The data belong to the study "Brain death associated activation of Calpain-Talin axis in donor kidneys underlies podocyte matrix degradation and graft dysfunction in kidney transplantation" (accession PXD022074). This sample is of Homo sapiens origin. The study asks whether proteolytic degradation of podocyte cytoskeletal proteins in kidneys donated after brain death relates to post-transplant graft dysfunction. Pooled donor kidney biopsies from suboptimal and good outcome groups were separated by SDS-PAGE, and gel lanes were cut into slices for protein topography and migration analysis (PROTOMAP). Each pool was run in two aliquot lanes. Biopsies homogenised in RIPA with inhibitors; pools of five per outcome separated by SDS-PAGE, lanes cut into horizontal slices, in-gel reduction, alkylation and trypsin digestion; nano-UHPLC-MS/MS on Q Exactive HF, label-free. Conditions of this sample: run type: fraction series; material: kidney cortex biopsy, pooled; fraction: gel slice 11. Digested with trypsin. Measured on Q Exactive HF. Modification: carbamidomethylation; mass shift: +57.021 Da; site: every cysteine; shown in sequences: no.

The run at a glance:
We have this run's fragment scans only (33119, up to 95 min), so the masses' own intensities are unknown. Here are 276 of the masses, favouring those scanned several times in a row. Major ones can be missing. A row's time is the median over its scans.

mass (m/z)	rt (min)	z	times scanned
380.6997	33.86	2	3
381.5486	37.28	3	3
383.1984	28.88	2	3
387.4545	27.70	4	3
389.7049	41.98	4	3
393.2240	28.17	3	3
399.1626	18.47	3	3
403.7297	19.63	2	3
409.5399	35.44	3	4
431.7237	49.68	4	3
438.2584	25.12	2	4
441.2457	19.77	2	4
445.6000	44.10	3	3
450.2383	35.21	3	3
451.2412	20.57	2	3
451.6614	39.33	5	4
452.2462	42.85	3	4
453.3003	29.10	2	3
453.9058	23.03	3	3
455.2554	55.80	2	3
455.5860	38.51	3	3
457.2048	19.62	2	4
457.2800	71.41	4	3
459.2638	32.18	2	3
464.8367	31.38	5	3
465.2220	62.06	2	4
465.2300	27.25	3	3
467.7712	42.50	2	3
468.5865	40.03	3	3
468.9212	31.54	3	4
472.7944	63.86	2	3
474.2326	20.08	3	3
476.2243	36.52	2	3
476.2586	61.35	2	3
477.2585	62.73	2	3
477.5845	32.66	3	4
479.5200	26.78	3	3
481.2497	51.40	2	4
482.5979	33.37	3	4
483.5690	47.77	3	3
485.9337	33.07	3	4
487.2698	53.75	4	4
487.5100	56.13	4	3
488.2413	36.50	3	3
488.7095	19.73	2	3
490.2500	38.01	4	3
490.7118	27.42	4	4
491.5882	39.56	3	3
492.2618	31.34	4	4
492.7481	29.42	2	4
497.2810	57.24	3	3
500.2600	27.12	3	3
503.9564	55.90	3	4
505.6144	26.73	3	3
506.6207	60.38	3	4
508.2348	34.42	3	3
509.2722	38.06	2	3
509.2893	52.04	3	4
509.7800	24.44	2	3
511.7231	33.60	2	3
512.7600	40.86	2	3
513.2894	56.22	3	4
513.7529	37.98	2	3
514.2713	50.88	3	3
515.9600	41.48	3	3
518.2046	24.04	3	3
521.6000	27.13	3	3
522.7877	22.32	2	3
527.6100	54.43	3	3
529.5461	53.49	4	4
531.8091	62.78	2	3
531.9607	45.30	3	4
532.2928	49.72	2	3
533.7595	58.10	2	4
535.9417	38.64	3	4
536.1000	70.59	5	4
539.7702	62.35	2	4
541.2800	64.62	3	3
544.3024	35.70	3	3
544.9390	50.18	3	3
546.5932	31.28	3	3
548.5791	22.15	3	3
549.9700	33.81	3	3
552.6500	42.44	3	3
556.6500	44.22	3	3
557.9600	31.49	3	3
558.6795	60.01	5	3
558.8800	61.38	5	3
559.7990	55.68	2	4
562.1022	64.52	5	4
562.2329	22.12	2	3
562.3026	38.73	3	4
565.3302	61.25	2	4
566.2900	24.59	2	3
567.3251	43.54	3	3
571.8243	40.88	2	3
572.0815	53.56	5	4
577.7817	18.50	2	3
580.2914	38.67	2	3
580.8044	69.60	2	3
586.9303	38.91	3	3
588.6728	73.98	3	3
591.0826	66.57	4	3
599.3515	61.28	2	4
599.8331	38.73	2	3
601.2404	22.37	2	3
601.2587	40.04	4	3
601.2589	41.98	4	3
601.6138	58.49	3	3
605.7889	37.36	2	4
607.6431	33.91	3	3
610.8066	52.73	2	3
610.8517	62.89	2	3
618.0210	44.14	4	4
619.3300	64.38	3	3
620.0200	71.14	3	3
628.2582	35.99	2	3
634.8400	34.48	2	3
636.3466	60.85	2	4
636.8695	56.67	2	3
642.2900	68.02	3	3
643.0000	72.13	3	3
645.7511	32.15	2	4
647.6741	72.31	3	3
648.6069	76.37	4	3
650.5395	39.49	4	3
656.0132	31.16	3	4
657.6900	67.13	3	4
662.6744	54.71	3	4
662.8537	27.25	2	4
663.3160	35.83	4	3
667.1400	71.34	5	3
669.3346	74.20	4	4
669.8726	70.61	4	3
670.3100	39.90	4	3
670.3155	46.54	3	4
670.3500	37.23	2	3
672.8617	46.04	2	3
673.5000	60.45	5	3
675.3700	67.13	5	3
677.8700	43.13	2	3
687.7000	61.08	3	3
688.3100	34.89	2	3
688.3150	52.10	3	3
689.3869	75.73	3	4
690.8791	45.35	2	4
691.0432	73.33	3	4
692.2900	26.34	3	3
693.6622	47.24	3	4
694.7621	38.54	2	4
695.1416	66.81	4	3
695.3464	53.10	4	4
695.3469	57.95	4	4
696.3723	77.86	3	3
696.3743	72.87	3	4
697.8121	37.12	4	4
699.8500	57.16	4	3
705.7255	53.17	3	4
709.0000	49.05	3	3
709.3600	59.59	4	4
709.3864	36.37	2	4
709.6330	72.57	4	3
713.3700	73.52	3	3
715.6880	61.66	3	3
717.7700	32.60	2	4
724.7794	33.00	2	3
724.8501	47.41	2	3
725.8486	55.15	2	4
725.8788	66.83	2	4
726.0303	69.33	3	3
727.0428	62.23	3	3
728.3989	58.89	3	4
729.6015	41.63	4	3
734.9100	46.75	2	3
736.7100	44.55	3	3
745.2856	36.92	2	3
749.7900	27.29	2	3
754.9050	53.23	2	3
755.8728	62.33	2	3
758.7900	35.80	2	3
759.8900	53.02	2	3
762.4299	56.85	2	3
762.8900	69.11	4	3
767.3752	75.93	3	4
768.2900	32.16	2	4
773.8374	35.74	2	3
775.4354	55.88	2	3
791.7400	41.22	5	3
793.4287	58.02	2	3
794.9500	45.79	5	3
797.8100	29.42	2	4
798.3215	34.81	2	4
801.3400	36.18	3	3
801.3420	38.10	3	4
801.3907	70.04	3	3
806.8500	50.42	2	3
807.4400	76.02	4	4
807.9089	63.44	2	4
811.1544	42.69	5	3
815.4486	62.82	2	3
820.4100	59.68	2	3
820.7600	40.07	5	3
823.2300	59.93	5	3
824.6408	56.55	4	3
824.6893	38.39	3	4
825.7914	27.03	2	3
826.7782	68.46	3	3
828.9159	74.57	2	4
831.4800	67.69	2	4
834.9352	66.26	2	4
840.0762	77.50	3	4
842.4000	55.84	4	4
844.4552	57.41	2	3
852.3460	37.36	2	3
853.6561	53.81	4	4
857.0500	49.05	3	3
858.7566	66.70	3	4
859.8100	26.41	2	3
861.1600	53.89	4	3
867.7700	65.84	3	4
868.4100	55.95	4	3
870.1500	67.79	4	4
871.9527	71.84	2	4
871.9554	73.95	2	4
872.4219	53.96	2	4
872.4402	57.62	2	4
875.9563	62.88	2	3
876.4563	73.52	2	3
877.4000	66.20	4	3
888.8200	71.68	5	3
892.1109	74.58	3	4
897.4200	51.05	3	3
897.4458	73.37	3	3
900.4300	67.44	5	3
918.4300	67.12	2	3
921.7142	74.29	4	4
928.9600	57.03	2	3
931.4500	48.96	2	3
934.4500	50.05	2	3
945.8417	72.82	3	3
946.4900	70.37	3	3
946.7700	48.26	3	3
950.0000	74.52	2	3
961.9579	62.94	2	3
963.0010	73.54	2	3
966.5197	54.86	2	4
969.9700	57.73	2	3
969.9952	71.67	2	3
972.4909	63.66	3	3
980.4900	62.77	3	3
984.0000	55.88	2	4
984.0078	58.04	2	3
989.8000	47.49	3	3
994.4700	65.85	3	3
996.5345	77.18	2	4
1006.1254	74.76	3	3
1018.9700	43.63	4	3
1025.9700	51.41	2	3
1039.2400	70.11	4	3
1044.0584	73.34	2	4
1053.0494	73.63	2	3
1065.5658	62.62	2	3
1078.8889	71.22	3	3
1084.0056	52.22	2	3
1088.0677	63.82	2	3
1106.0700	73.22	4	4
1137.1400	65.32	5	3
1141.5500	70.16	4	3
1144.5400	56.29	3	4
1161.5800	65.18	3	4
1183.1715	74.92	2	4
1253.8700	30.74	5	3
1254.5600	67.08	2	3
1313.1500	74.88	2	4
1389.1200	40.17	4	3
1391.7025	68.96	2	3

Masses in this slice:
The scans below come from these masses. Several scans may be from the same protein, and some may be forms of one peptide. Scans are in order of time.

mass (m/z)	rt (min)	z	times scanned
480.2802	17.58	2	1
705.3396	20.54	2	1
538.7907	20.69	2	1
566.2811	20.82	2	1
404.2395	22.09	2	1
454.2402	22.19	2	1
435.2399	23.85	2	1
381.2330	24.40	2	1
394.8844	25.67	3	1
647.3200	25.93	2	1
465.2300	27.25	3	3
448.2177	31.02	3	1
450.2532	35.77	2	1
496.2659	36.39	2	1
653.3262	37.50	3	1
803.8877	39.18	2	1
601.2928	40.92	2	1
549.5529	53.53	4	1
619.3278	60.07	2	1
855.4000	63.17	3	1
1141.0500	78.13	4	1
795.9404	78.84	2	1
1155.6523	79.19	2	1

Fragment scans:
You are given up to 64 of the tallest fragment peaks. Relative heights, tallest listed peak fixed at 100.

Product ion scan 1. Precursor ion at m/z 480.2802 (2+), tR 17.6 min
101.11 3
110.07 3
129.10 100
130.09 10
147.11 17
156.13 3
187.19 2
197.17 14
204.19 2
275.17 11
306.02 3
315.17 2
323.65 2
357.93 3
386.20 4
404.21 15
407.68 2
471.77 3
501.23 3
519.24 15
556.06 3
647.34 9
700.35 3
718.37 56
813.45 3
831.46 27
Peak labels: y1 at 147.11, y3 at 275.17, y4 at 404.21, y5 at 519.24, y6 at 647.34, y7 at 718.37, y8 at 831.46, b8 at 813.45, y1-H2O at 129.10, y1-NH3 at 130.09, y4-H2O at 386.20, y5-H2O at 501.23, y6-H2O++ at 315.17, y7-H2O at 700.35, a1 at 101.11, parent-NH3++ at 471.77
Best match: KIAKDEGAK 99%

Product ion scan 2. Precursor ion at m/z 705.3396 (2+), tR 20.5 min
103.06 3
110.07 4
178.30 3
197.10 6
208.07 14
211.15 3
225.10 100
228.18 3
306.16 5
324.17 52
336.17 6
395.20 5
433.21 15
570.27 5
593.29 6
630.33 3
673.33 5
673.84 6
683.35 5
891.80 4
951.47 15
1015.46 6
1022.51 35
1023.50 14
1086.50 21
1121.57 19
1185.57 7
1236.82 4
Peak labels: y5 at 433.21, y6 at 570.27, y11 at 1086.50, y12 at 1185.57, y12++ at 593.29, b2 at 225.10, b3 at 324.17, b4 at 395.20, y11-CH4SO at 1022.51, y12-CH4SO at 1121.57, b3-H2O at 306.16, a2 at 197.10, imm H at 110.07
Best match: SHVAGQM(ox)LHGGGSR 90%

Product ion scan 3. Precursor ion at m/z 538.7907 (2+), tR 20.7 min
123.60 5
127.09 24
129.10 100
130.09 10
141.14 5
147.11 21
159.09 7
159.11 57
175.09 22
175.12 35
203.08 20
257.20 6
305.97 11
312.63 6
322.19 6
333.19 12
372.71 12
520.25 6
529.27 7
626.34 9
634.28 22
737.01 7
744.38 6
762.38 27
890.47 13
Peak labels: y1 at 147.11, y2 at 333.19, y5 at 634.28, y6 at 762.38, y7 at 890.47, b7 at 744.38, y1-H2O at 129.10, y1-NH3 at 130.09, a2 at 159.11, imm W at 159.09
Best match: SVKKDGEWK 99%

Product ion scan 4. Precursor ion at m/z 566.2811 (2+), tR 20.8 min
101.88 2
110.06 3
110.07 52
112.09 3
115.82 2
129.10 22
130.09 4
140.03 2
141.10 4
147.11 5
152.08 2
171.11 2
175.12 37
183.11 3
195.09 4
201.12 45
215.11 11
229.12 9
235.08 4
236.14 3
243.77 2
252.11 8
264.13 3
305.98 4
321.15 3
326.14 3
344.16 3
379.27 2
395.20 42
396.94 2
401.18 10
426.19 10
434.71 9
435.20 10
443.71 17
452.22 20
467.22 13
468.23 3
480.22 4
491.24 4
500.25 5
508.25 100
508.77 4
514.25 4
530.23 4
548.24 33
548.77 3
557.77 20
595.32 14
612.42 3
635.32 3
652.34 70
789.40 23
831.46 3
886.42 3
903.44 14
Peak labels: y1 at 175.12, y3 at 467.22, y4 at 595.32, y5 at 652.34, y6 at 789.40, y6++ at 395.20, y7 at 903.44, y7++ at 452.22, y8++ at 508.77, b2 at 229.12, b4 at 480.22, y5-NH3 at 635.32, y7-NH3 at 886.42, y7-NH3++ at 443.71, y8-NH3++ at 500.25, a2 at 201.12, parent-NH3++ at 557.77, int. HG at 195.09, int. NH at 252.11, imm H at 110.07, imm R-NH3 at 112.09
Best match: DLNHGKYER 99%

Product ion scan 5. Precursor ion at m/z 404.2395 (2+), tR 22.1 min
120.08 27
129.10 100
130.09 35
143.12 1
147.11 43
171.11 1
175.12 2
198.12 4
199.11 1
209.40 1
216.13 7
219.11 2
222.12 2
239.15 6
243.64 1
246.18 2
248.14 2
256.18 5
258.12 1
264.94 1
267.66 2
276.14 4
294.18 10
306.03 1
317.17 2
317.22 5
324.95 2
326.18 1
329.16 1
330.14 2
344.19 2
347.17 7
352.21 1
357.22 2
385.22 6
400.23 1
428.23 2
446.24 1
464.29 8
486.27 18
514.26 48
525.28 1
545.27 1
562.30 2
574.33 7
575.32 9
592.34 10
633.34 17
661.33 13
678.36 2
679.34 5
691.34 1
Peak labels: y1 at 147.11, y2 at 246.18, y3 at 317.22, y4 at 464.29, y5 at 592.34, b2 at 216.13, b3 at 344.19, b5 at 562.30, y1-H2O at 129.10, y1-NH3 at 130.09, y5-NH3 at 575.32, y6-NH3++ at 352.21, b2-H2O at 198.12, b2-NH3 at 199.11, b3-H2O at 326.18, b5-NH3 at 545.27, int. QFA at 347.17, imm F at 120.08
Best match: SKQFAVK 99%

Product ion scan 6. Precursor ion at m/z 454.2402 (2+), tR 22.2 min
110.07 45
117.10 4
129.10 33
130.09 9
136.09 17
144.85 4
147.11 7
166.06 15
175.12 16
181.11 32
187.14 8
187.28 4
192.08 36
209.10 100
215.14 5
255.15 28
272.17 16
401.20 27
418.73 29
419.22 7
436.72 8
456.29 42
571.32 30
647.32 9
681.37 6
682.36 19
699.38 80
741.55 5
Peak labels: y1 at 175.12, y2 at 272.17, y4 at 456.29, y5 at 571.32, y6 at 699.38, y7++ at 418.73, b2 at 209.10, y2-NH3 at 255.15, y6-H2O at 681.37, y6-NH3 at 682.36, a2 at 181.11, imm H at 110.07
Best match: AHQDALPR 99%

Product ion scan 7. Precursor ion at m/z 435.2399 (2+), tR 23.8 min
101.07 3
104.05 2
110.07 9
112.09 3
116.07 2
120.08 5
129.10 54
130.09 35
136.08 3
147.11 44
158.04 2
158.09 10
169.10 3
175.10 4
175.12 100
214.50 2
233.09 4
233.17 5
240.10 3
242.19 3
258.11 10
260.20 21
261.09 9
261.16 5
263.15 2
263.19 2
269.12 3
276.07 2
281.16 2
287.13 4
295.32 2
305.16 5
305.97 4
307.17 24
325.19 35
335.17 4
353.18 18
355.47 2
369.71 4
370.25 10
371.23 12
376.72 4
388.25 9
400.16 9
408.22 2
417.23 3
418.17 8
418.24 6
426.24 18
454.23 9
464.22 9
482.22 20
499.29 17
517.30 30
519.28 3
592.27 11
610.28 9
Peak labels: y1 at 147.11, y2 at 260.20, y3 at 388.25, y4 at 517.30, b3 at 353.18, b4 at 482.22, b5 at 610.28, y1-H2O at 129.10, y1-NH3 at 130.09, y2-H2O at 242.19, y3-H2O at 370.25, y3-NH3 at 371.23, b3-H2O at 335.17, b4-H2O at 464.22, b5-H2O at 592.27, a3 at 325.19, a4 at 454.23, parent-H2O++ at 426.24, int. QE-H2O at 240.10, int. QE at 258.11, imm Q at 101.07
Best match: (pyro)-QIQEQLK 95%

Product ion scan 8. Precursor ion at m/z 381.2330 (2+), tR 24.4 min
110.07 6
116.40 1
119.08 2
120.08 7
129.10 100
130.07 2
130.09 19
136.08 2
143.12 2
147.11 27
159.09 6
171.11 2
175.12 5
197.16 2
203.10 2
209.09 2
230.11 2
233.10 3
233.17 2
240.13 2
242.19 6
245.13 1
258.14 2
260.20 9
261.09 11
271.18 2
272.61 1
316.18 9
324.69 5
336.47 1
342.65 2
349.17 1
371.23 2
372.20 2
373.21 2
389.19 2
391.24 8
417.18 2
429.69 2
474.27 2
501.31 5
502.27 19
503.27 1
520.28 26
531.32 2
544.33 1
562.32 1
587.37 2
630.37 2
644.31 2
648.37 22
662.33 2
Peak labels: y1 at 147.11, y2 at 260.20, y3 at 391.24, b2 at 171.11, b3 at 258.14, b4 at 371.23, b5 at 502.27, y1-H2O at 129.10, y1-NH3 at 130.09, y2-H2O at 242.19, b3-H2O at 240.13, a2 at 143.12, a5 at 474.27
Best match: VASLMLK 95%

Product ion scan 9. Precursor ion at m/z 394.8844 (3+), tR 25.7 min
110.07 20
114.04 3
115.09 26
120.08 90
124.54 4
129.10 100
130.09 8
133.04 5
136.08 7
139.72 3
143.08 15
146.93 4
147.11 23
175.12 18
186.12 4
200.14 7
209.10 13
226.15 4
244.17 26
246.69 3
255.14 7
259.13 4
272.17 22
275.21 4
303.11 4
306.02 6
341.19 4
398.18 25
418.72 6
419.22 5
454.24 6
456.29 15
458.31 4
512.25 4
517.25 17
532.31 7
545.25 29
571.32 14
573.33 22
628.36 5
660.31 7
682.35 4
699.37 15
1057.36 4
Compared with scan 6, the neutral mass is about 275.17 Da heavier. The peaks in common include that scan's y1, y2, y4, y5, y6 and y7++.
Peak labels: y1 at 175.12, y2 at 272.17, y4 at 456.29, y5 at 571.32, y6 at 699.37, y7++ at 418.72, y8++ at 454.24, y2-NH3 at 255.14, y6-NH3 at 682.35, y6-H2O++ at 341.19, imm H at 110.07, imm F at 120.08
Best match: FKAHQDALPR 99%

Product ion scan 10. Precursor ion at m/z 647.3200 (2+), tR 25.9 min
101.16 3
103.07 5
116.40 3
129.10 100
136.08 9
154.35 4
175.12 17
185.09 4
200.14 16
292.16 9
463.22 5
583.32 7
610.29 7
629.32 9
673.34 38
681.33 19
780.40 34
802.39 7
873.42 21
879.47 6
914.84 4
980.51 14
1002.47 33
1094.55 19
Peak labels: y1 at 175.12, y3 at 463.22, y5 at 673.34, y6 at 802.39, y7 at 873.42, y8 at 1002.47, b2 at 292.16, imm Y at 136.08
Best match: YKEAEPLCQR 99%

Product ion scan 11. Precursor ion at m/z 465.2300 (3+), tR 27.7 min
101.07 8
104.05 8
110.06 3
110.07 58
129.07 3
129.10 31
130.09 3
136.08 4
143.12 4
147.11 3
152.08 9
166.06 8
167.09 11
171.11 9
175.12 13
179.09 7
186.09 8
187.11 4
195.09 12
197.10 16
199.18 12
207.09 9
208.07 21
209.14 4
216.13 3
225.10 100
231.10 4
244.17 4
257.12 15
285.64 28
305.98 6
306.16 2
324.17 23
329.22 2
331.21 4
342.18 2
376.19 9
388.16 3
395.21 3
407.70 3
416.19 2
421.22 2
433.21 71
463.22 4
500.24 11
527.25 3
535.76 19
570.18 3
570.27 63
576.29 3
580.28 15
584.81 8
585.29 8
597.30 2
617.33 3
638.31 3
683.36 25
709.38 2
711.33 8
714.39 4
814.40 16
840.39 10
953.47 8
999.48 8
Relative to scan 2, this peptide measures about 16.00 Da lighter. Recurring here: that scan's b2, b3, b4, y5 and y6. Moved by the same mass, divided by the ion's charge: that scan's y12++ to 585.29.
Peak labels: y1 at 175.12, y4 at 376.19, y5 at 433.21, y6 at 570.27, y6++ at 285.64, y7 at 683.36, y7++ at 342.18, y8 at 814.40, y8++ at 407.70, y10 at 999.48, y10++ at 500.24, y11++ at 535.76, y12++ at 585.29, b2 at 225.10, b3 at 324.17, b4 at 395.21, b6 at 580.28, y9-NH3++ at 463.22, y11-NH3++ at 527.25, y12-H2O++ at 576.29, b2-H2O at 207.09, b3-H2O at 306.16, a2 at 197.10, int. AG at 129.07, int. VA-CO at 143.12, int. HG-CO at 167.09, int. VA at 171.11, int. GQ at 186.09, int. HG at 195.09, int. AGQ at 257.12, int. AGQM at 388.16, imm Q at 101.07, imm M at 104.05, imm H at 110.07
Best match: SHVAGQMLHGGGSR 99%

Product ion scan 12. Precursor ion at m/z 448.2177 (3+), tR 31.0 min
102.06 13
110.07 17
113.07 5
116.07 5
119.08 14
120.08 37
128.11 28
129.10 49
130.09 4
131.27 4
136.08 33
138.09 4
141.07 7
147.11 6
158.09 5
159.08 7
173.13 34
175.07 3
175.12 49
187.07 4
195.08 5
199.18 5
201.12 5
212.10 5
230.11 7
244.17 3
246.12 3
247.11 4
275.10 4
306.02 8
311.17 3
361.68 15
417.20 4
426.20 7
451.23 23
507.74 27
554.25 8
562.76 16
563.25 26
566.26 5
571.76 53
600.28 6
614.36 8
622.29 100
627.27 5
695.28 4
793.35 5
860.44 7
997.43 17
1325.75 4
Peak labels: y1 at 175.12, y3 at 451.23, y4 at 566.26, y5++ at 361.68, y6++ at 426.20, y7++ at 507.74, y8++ at 571.76, y9++ at 622.29, b2 at 201.12, y1-NH3 at 158.09, y6-H2O++ at 417.20, y7-NH3 at 997.43, y8-H2O++ at 562.76, y8-NH3++ at 563.25, b3-H2O at 311.17, a2 at 173.13, int. TQ-H2O at 212.10, int. TQ at 230.11, imm E at 102.06, imm F at 120.08, imm Y at 136.08
Best match: VTQYERDFER 99%

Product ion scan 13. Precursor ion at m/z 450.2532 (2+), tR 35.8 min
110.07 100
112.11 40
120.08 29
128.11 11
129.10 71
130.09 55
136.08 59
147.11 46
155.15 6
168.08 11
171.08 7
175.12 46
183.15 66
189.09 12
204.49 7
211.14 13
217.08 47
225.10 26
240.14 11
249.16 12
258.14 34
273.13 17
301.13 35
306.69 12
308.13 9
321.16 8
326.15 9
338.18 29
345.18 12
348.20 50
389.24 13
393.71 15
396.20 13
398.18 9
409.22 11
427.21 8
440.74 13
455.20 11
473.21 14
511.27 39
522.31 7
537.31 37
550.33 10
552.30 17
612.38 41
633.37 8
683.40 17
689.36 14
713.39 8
Peak labels: y1 at 147.11, y3 at 389.24, y4 at 552.30, y5 at 689.36, y5++ at 345.18, b2 at 211.14, b3 at 348.20, b4 at 511.27, y1-H2O at 129.10, y1-NH3 at 130.09, y2-H2O at 258.14, a1 at 112.11, a2 at 183.15, int. HY-CO at 273.13, int. HY at 301.13, imm H at 110.07, imm Y at 136.08
Best match: (+26)-LAHYLEK 70%; anything else 30%

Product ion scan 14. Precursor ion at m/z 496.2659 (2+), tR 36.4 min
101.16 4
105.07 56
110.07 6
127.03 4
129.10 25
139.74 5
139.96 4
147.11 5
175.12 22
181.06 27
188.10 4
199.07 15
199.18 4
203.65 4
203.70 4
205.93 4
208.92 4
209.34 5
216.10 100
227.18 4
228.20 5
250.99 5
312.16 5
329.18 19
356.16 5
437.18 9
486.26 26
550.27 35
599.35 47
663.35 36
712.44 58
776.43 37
Peak labels: y1 at 175.12, y3 at 437.18, y4 at 550.27, y5 at 663.35, y6 at 776.43, b2 at 216.10, b3 at 329.18, y4-CH4SO at 486.26, y5-CH4SO at 599.35, y6-CH4SO at 712.44, b2-NH3 at 199.07, b3-NH3 at 312.16, a2 at 188.10, int. LL-CO at 199.18, int. LL at 227.18
Best match: SQLLIM(ox)DR 99%

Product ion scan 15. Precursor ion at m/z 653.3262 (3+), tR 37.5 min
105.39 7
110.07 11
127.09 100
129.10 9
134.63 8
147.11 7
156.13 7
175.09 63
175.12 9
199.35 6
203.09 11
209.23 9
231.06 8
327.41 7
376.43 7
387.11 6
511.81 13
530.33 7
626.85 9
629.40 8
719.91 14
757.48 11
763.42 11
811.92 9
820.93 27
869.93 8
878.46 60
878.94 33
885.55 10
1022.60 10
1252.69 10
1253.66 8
Peak labels: y1 at 175.12, y4 at 530.33, y5 at 629.40, y6 at 757.48, y7 at 885.55, y8 at 1022.60, y8++ at 511.81, y10 at 1252.69, y10++ at 626.85, y12++ at 719.91, y13++ at 763.42, y14++ at 820.93, y15++ at 878.46, b2 at 203.09, y14-H2O++ at 811.92, y15-NH3++ at 869.93, a2 at 175.09, int. DD at 231.06, imm H at 110.07
Best match: AMDDSSVTEHQKVELLR 99%

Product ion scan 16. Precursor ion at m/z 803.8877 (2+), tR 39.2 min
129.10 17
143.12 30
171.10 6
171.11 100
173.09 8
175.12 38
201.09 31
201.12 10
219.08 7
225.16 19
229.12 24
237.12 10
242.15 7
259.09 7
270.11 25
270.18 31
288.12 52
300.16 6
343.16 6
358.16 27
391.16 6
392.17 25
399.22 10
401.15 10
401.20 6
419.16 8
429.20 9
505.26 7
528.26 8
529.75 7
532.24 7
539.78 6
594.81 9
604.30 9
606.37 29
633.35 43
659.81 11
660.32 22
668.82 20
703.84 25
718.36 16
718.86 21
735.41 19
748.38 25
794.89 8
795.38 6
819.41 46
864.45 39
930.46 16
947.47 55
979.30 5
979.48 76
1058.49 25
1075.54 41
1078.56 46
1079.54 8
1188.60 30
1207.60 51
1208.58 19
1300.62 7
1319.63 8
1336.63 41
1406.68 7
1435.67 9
Peak labels: y1 at 175.12, y3 at 392.17, y4 at 505.26, y5 at 633.35, y6 at 748.38, y7 at 819.41, y8 at 947.47, y9 at 1075.54, y10 at 1188.60, y10++ at 594.81, y11 at 1319.63, y11++ at 660.32, y12 at 1406.68, y12++ at 703.84, b2 at 201.09, b3 at 288.12, b4 at 419.16, b5 at 532.24, y7-H2O++ at 401.20, y8-NH3 at 930.46, y9-NH3 at 1058.49, y9-NH3++ at 529.75, b3-H2O at 270.11, b4-H2O at 401.15, a2 at 173.09, parent-H2O++ at 794.89, parent-NH3++ at 795.38, int. LG-CO at 143.12, int. LG at 171.11, int. SM at 219.08, int. LQ at 242.15
Best match: AESMLQQADKLGCR 99%

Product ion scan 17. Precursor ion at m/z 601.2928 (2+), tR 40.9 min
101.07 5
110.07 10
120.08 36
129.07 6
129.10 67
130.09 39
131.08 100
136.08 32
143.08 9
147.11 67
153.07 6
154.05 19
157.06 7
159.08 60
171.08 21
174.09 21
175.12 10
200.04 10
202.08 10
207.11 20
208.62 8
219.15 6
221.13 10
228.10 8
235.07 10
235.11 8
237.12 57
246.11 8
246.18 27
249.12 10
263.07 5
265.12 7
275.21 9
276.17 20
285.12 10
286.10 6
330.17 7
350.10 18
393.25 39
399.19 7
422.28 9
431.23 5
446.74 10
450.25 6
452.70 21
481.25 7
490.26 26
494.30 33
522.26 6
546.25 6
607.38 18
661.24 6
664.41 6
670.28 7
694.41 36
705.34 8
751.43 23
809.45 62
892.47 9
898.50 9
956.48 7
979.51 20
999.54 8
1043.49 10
Peak labels: y1 at 147.11, y2 at 246.18, y3 at 393.25, y4 at 494.30, y5 at 607.38, y6 at 694.41, y7 at 809.45, y8 at 956.48, y9 at 1043.49, y9++ at 522.26, b2 at 159.08, b3 at 246.11, y1-H2O at 129.10, y1-NH3 at 130.09, y8-CH4SO at 892.47, y9-CH4SO at 979.51, y9-CH4SO++ at 490.26, b3-H2O at 228.10, a2 at 131.08, int. TF-CO at 221.13, int. SM(ox) at 235.07, int. TF at 249.12, int. M(ox)D at 263.07, int. SM(ox)D at 350.10, imm F at 120.08
Best match: SASM(ox)DSLTFVK 99%

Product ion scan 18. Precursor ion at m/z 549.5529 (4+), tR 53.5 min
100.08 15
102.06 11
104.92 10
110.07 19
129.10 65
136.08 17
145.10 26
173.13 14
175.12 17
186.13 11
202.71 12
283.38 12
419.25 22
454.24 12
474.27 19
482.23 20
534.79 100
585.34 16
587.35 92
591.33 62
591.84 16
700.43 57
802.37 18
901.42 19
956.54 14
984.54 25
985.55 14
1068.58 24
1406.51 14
Peak labels: y1 at 175.12, y4 at 474.27, y5 at 587.35, y6 at 700.43, y7++ at 419.25, y10 at 1068.58, y10++ at 534.79, y11++ at 591.33, b7 at 802.37, a2 at 145.10, imm E at 102.06, imm H at 110.07
Best match: ATEGKWEVLIGSSHILTPTR 90%

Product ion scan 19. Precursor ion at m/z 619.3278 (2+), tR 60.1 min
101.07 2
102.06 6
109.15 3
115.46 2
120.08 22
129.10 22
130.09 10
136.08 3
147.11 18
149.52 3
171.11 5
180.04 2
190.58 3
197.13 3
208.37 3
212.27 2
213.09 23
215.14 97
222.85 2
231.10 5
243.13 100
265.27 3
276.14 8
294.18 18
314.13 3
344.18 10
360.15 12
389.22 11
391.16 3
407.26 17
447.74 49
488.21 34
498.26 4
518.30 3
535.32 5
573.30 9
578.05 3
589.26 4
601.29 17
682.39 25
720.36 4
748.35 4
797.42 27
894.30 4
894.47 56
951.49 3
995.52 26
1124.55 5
Peak labels: y1 at 147.11, y4 at 518.30, y7 at 894.47, y7++ at 447.74, y8 at 995.52, y8++ at 498.26, y9 at 1124.55, b2 at 243.13, b3 at 344.18, b6 at 720.36, y1-H2O at 129.10, y1-NH3 at 130.09, a2 at 215.14, int. ET-H2O at 213.09, int. ET at 231.10, imm E at 102.06, imm Y at 136.08
Best match: LETRGYNEKK 90%

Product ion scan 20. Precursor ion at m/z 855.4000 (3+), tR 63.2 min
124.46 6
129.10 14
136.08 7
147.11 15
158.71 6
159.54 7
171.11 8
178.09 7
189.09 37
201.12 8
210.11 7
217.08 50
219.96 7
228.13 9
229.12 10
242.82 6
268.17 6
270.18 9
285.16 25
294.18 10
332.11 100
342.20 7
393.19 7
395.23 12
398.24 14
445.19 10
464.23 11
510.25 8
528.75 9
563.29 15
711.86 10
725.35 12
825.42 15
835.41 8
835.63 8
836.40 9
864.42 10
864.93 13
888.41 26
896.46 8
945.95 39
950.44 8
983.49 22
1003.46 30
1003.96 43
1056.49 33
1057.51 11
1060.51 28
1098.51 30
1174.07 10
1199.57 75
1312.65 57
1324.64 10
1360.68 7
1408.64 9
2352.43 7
Peak labels: y1 at 147.11, y2 at 294.18, y3 at 395.23, y4 at 510.25, y6 at 725.35, y7 at 888.41, y9 at 1056.49, y9++ at 528.75, y15++ at 864.42, y16++ at 945.95, y17++ at 1003.46, y20++ at 1174.07, b2 at 217.08, b3 at 332.11, b4 at 445.19, b12 at 1408.64, y1-H2O at 129.10, a2 at 189.09, int. DL-CO at 201.12, int. DL at 229.12, int. VPA at 268.17, int. DLL at 342.20, imm Y at 136.08, y15++ M+1 at 864.93, y17++ M+1 at 1003.96
Best match: SEDLLDYGPFRDVPAYSQDTFK with an M+1 precursor 85%; anything else 15%

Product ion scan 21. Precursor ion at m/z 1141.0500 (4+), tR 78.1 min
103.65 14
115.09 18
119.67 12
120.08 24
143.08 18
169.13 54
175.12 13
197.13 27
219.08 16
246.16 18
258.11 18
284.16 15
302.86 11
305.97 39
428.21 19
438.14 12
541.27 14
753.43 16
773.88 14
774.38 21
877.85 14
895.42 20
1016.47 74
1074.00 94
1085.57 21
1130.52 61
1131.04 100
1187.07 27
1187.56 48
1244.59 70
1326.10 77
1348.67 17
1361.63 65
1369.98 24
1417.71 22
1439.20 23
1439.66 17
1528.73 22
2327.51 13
Peak labels: y1 at 175.12, y2 at 246.16, y13++ at 773.88, y15++ at 895.42, y17++ at 1016.47, y18++ at 1074.00, y19++ at 1130.52, y20++ at 1187.07, y21++ at 1244.59, y22++ at 1326.10, y23++ at 1361.63, b2 at 143.08, b3 at 258.11, b6 at 541.27, y13-H2O at 1528.73, a2 at 115.09, int. PV-CO at 169.13, int. PV at 197.13, int. AM(ox) at 219.08, int. PVS at 284.16, imm F at 120.08, y13++ M+1 at 774.38
Best match: AADPVSPLLHELTFQAM(ox)AYDLLDIEQDTYRYETTGLSEAR with an M+2 precursor 70%; AADPVSPLLHELTFQ(deam)AM(ox)AYDLLDIEQDTYRYETTGLSEAR with an M+1 precursor 20%
The extra dalton could be deamidation or an isotope peak.

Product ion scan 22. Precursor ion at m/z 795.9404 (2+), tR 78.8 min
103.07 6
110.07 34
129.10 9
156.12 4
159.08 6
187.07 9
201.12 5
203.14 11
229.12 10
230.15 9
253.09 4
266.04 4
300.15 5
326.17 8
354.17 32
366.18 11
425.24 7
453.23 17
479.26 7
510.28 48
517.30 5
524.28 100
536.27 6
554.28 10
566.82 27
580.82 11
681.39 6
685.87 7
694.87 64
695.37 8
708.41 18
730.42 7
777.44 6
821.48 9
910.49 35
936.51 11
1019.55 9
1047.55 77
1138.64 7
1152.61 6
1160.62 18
Peak labels: y2 at 203.14, y6 at 681.39, y10 at 1138.64, b3 at 354.17, b4 at 453.23, b5 at 554.28, b8 at 910.49, b9 at 1047.55, b9++ at 524.28, b10 at 1160.62, b10++ at 580.82, b12++ at 694.87, y3-H2O at 300.15, b5-H2O at 536.27, b7-H2O at 777.44, b12-H2O++ at 685.87, a3 at 326.17, a9 at 1019.55, int. DA-CO at 159.08, int. DA at 187.07, int. VT at 201.12, int. ID at 229.12, int. TK at 230.15, int. DH at 253.09, int. IDH at 366.18, int. IDHI at 479.26, imm H at 110.07
Best match: (pyro)-QELVTKIDHILDAL 99%

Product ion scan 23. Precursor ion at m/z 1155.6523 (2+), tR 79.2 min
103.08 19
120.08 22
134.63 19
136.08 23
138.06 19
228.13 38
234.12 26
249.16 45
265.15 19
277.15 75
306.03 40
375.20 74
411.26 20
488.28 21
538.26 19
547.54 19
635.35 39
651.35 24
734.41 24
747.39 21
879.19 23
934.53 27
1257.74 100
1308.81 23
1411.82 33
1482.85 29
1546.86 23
Peak labels: y5 at 635.35, y6 at 734.41, y8 at 934.53, y11 at 1257.74, y14 at 1546.86, b2 at 277.15, b5 at 651.35, y13-CH4SO at 1411.82, y14-CH4SO at 1482.85, a2 at 249.16, int. LN at 228.13, int. LNF at 375.20, int. PLIS at 411.26, int. LLNF at 488.28, imm F at 120.08, imm Y at 136.08
Best match: YLLNFIAAM(ox)PLISLVNNFLK 90%

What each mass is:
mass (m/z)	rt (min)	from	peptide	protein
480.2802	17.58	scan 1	KIAKDEGAK	SLC25A4
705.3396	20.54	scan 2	SHVAGQM(ox)LHGGGSR	CRAT
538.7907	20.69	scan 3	SVKKDGEWK	STXBP2
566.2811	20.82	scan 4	DLNHGKYER	ABCD3
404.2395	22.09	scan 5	SKQFAVK	SNX1
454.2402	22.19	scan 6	AHQDALPR	CRAT
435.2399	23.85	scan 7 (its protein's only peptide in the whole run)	(pyro)-QIQEQLK	NRG3 (rests on one peptide)
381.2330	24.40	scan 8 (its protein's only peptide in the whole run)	VASLMLK	ARSH (rests on one peptide)
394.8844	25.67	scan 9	FKAHQDALPR	CRAT
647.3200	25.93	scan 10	YKEAEPLCQR	KLC4
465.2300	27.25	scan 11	SHVAGQMLHGGGSR	CRAT
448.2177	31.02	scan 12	VTQYERDFER	SNX1
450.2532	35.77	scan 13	(+26)-LAHYLEK (uncertain)	CRAT, if the peptide is right
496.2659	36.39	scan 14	SQLLIM(ox)DR	STXBP2
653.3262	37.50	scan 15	AMDDSSVTEHQKVELLR	CRAT
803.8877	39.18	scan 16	AESMLQQADKLGCR	PLS3
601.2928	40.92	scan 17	SASM(ox)DSLTFVK	CRAT
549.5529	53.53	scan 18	ATEGKWEVLIGSSHILTPTR	STXBP2
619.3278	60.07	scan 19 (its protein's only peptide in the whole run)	LETRGYNEKK	AK6 (rests on one peptide)
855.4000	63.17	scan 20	SEDLLDYGPFRDVPAYSQDTFK with an M+1 precursor	RPN1
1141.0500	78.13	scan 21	AADPVSPLLHELTFQAM(ox)AYDLLDIEQDTYRYETTGLSEAR with an M+2 precursor (uncertain)	STXBP2
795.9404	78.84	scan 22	(pyro)-QELVTKIDHILDAL	RPN1
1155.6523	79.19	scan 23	YLLNFIAAM(ox)PLISLVNNFLK	ABCD3

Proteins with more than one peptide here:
- Scans 2, 6, 9, 11, 15 and 17: 5 peptides of Carnitine O-acetyltransferase (CRAT, P43155). These scans cover residues 28-37, 302-315 and 470-497 of its 626 residues. Scan 13 may belong here too.
- Scans 3, 14, 18 and 21: 4 peptides of Syntaxin-binding protein 2 (STXBP2, Q15833). These scans cover residues 21-29, 228-275 and 556-575 of its 593 residues.
- Scans 4 and 23: 2 peptides of ATP-binding cassette sub-family D member 3 (ABCD3, P28288). These scans cover residues 125-144 and 400-408 of its 659 residues.
- Scans 5 and 12: 2 peptides of Sorting nexin-1 (SNX1, Q13596). These scans cover residues 178-184 and 460-469 of its 522 residues.
- Scans 20 and 22: 2 peptides of Dolichyl-diphosphooligosaccharide--protein glycosyltransferase subunit 1 (RPN1, P04843). These scans cover residues 194-215 and 594-607 of its 607 residues.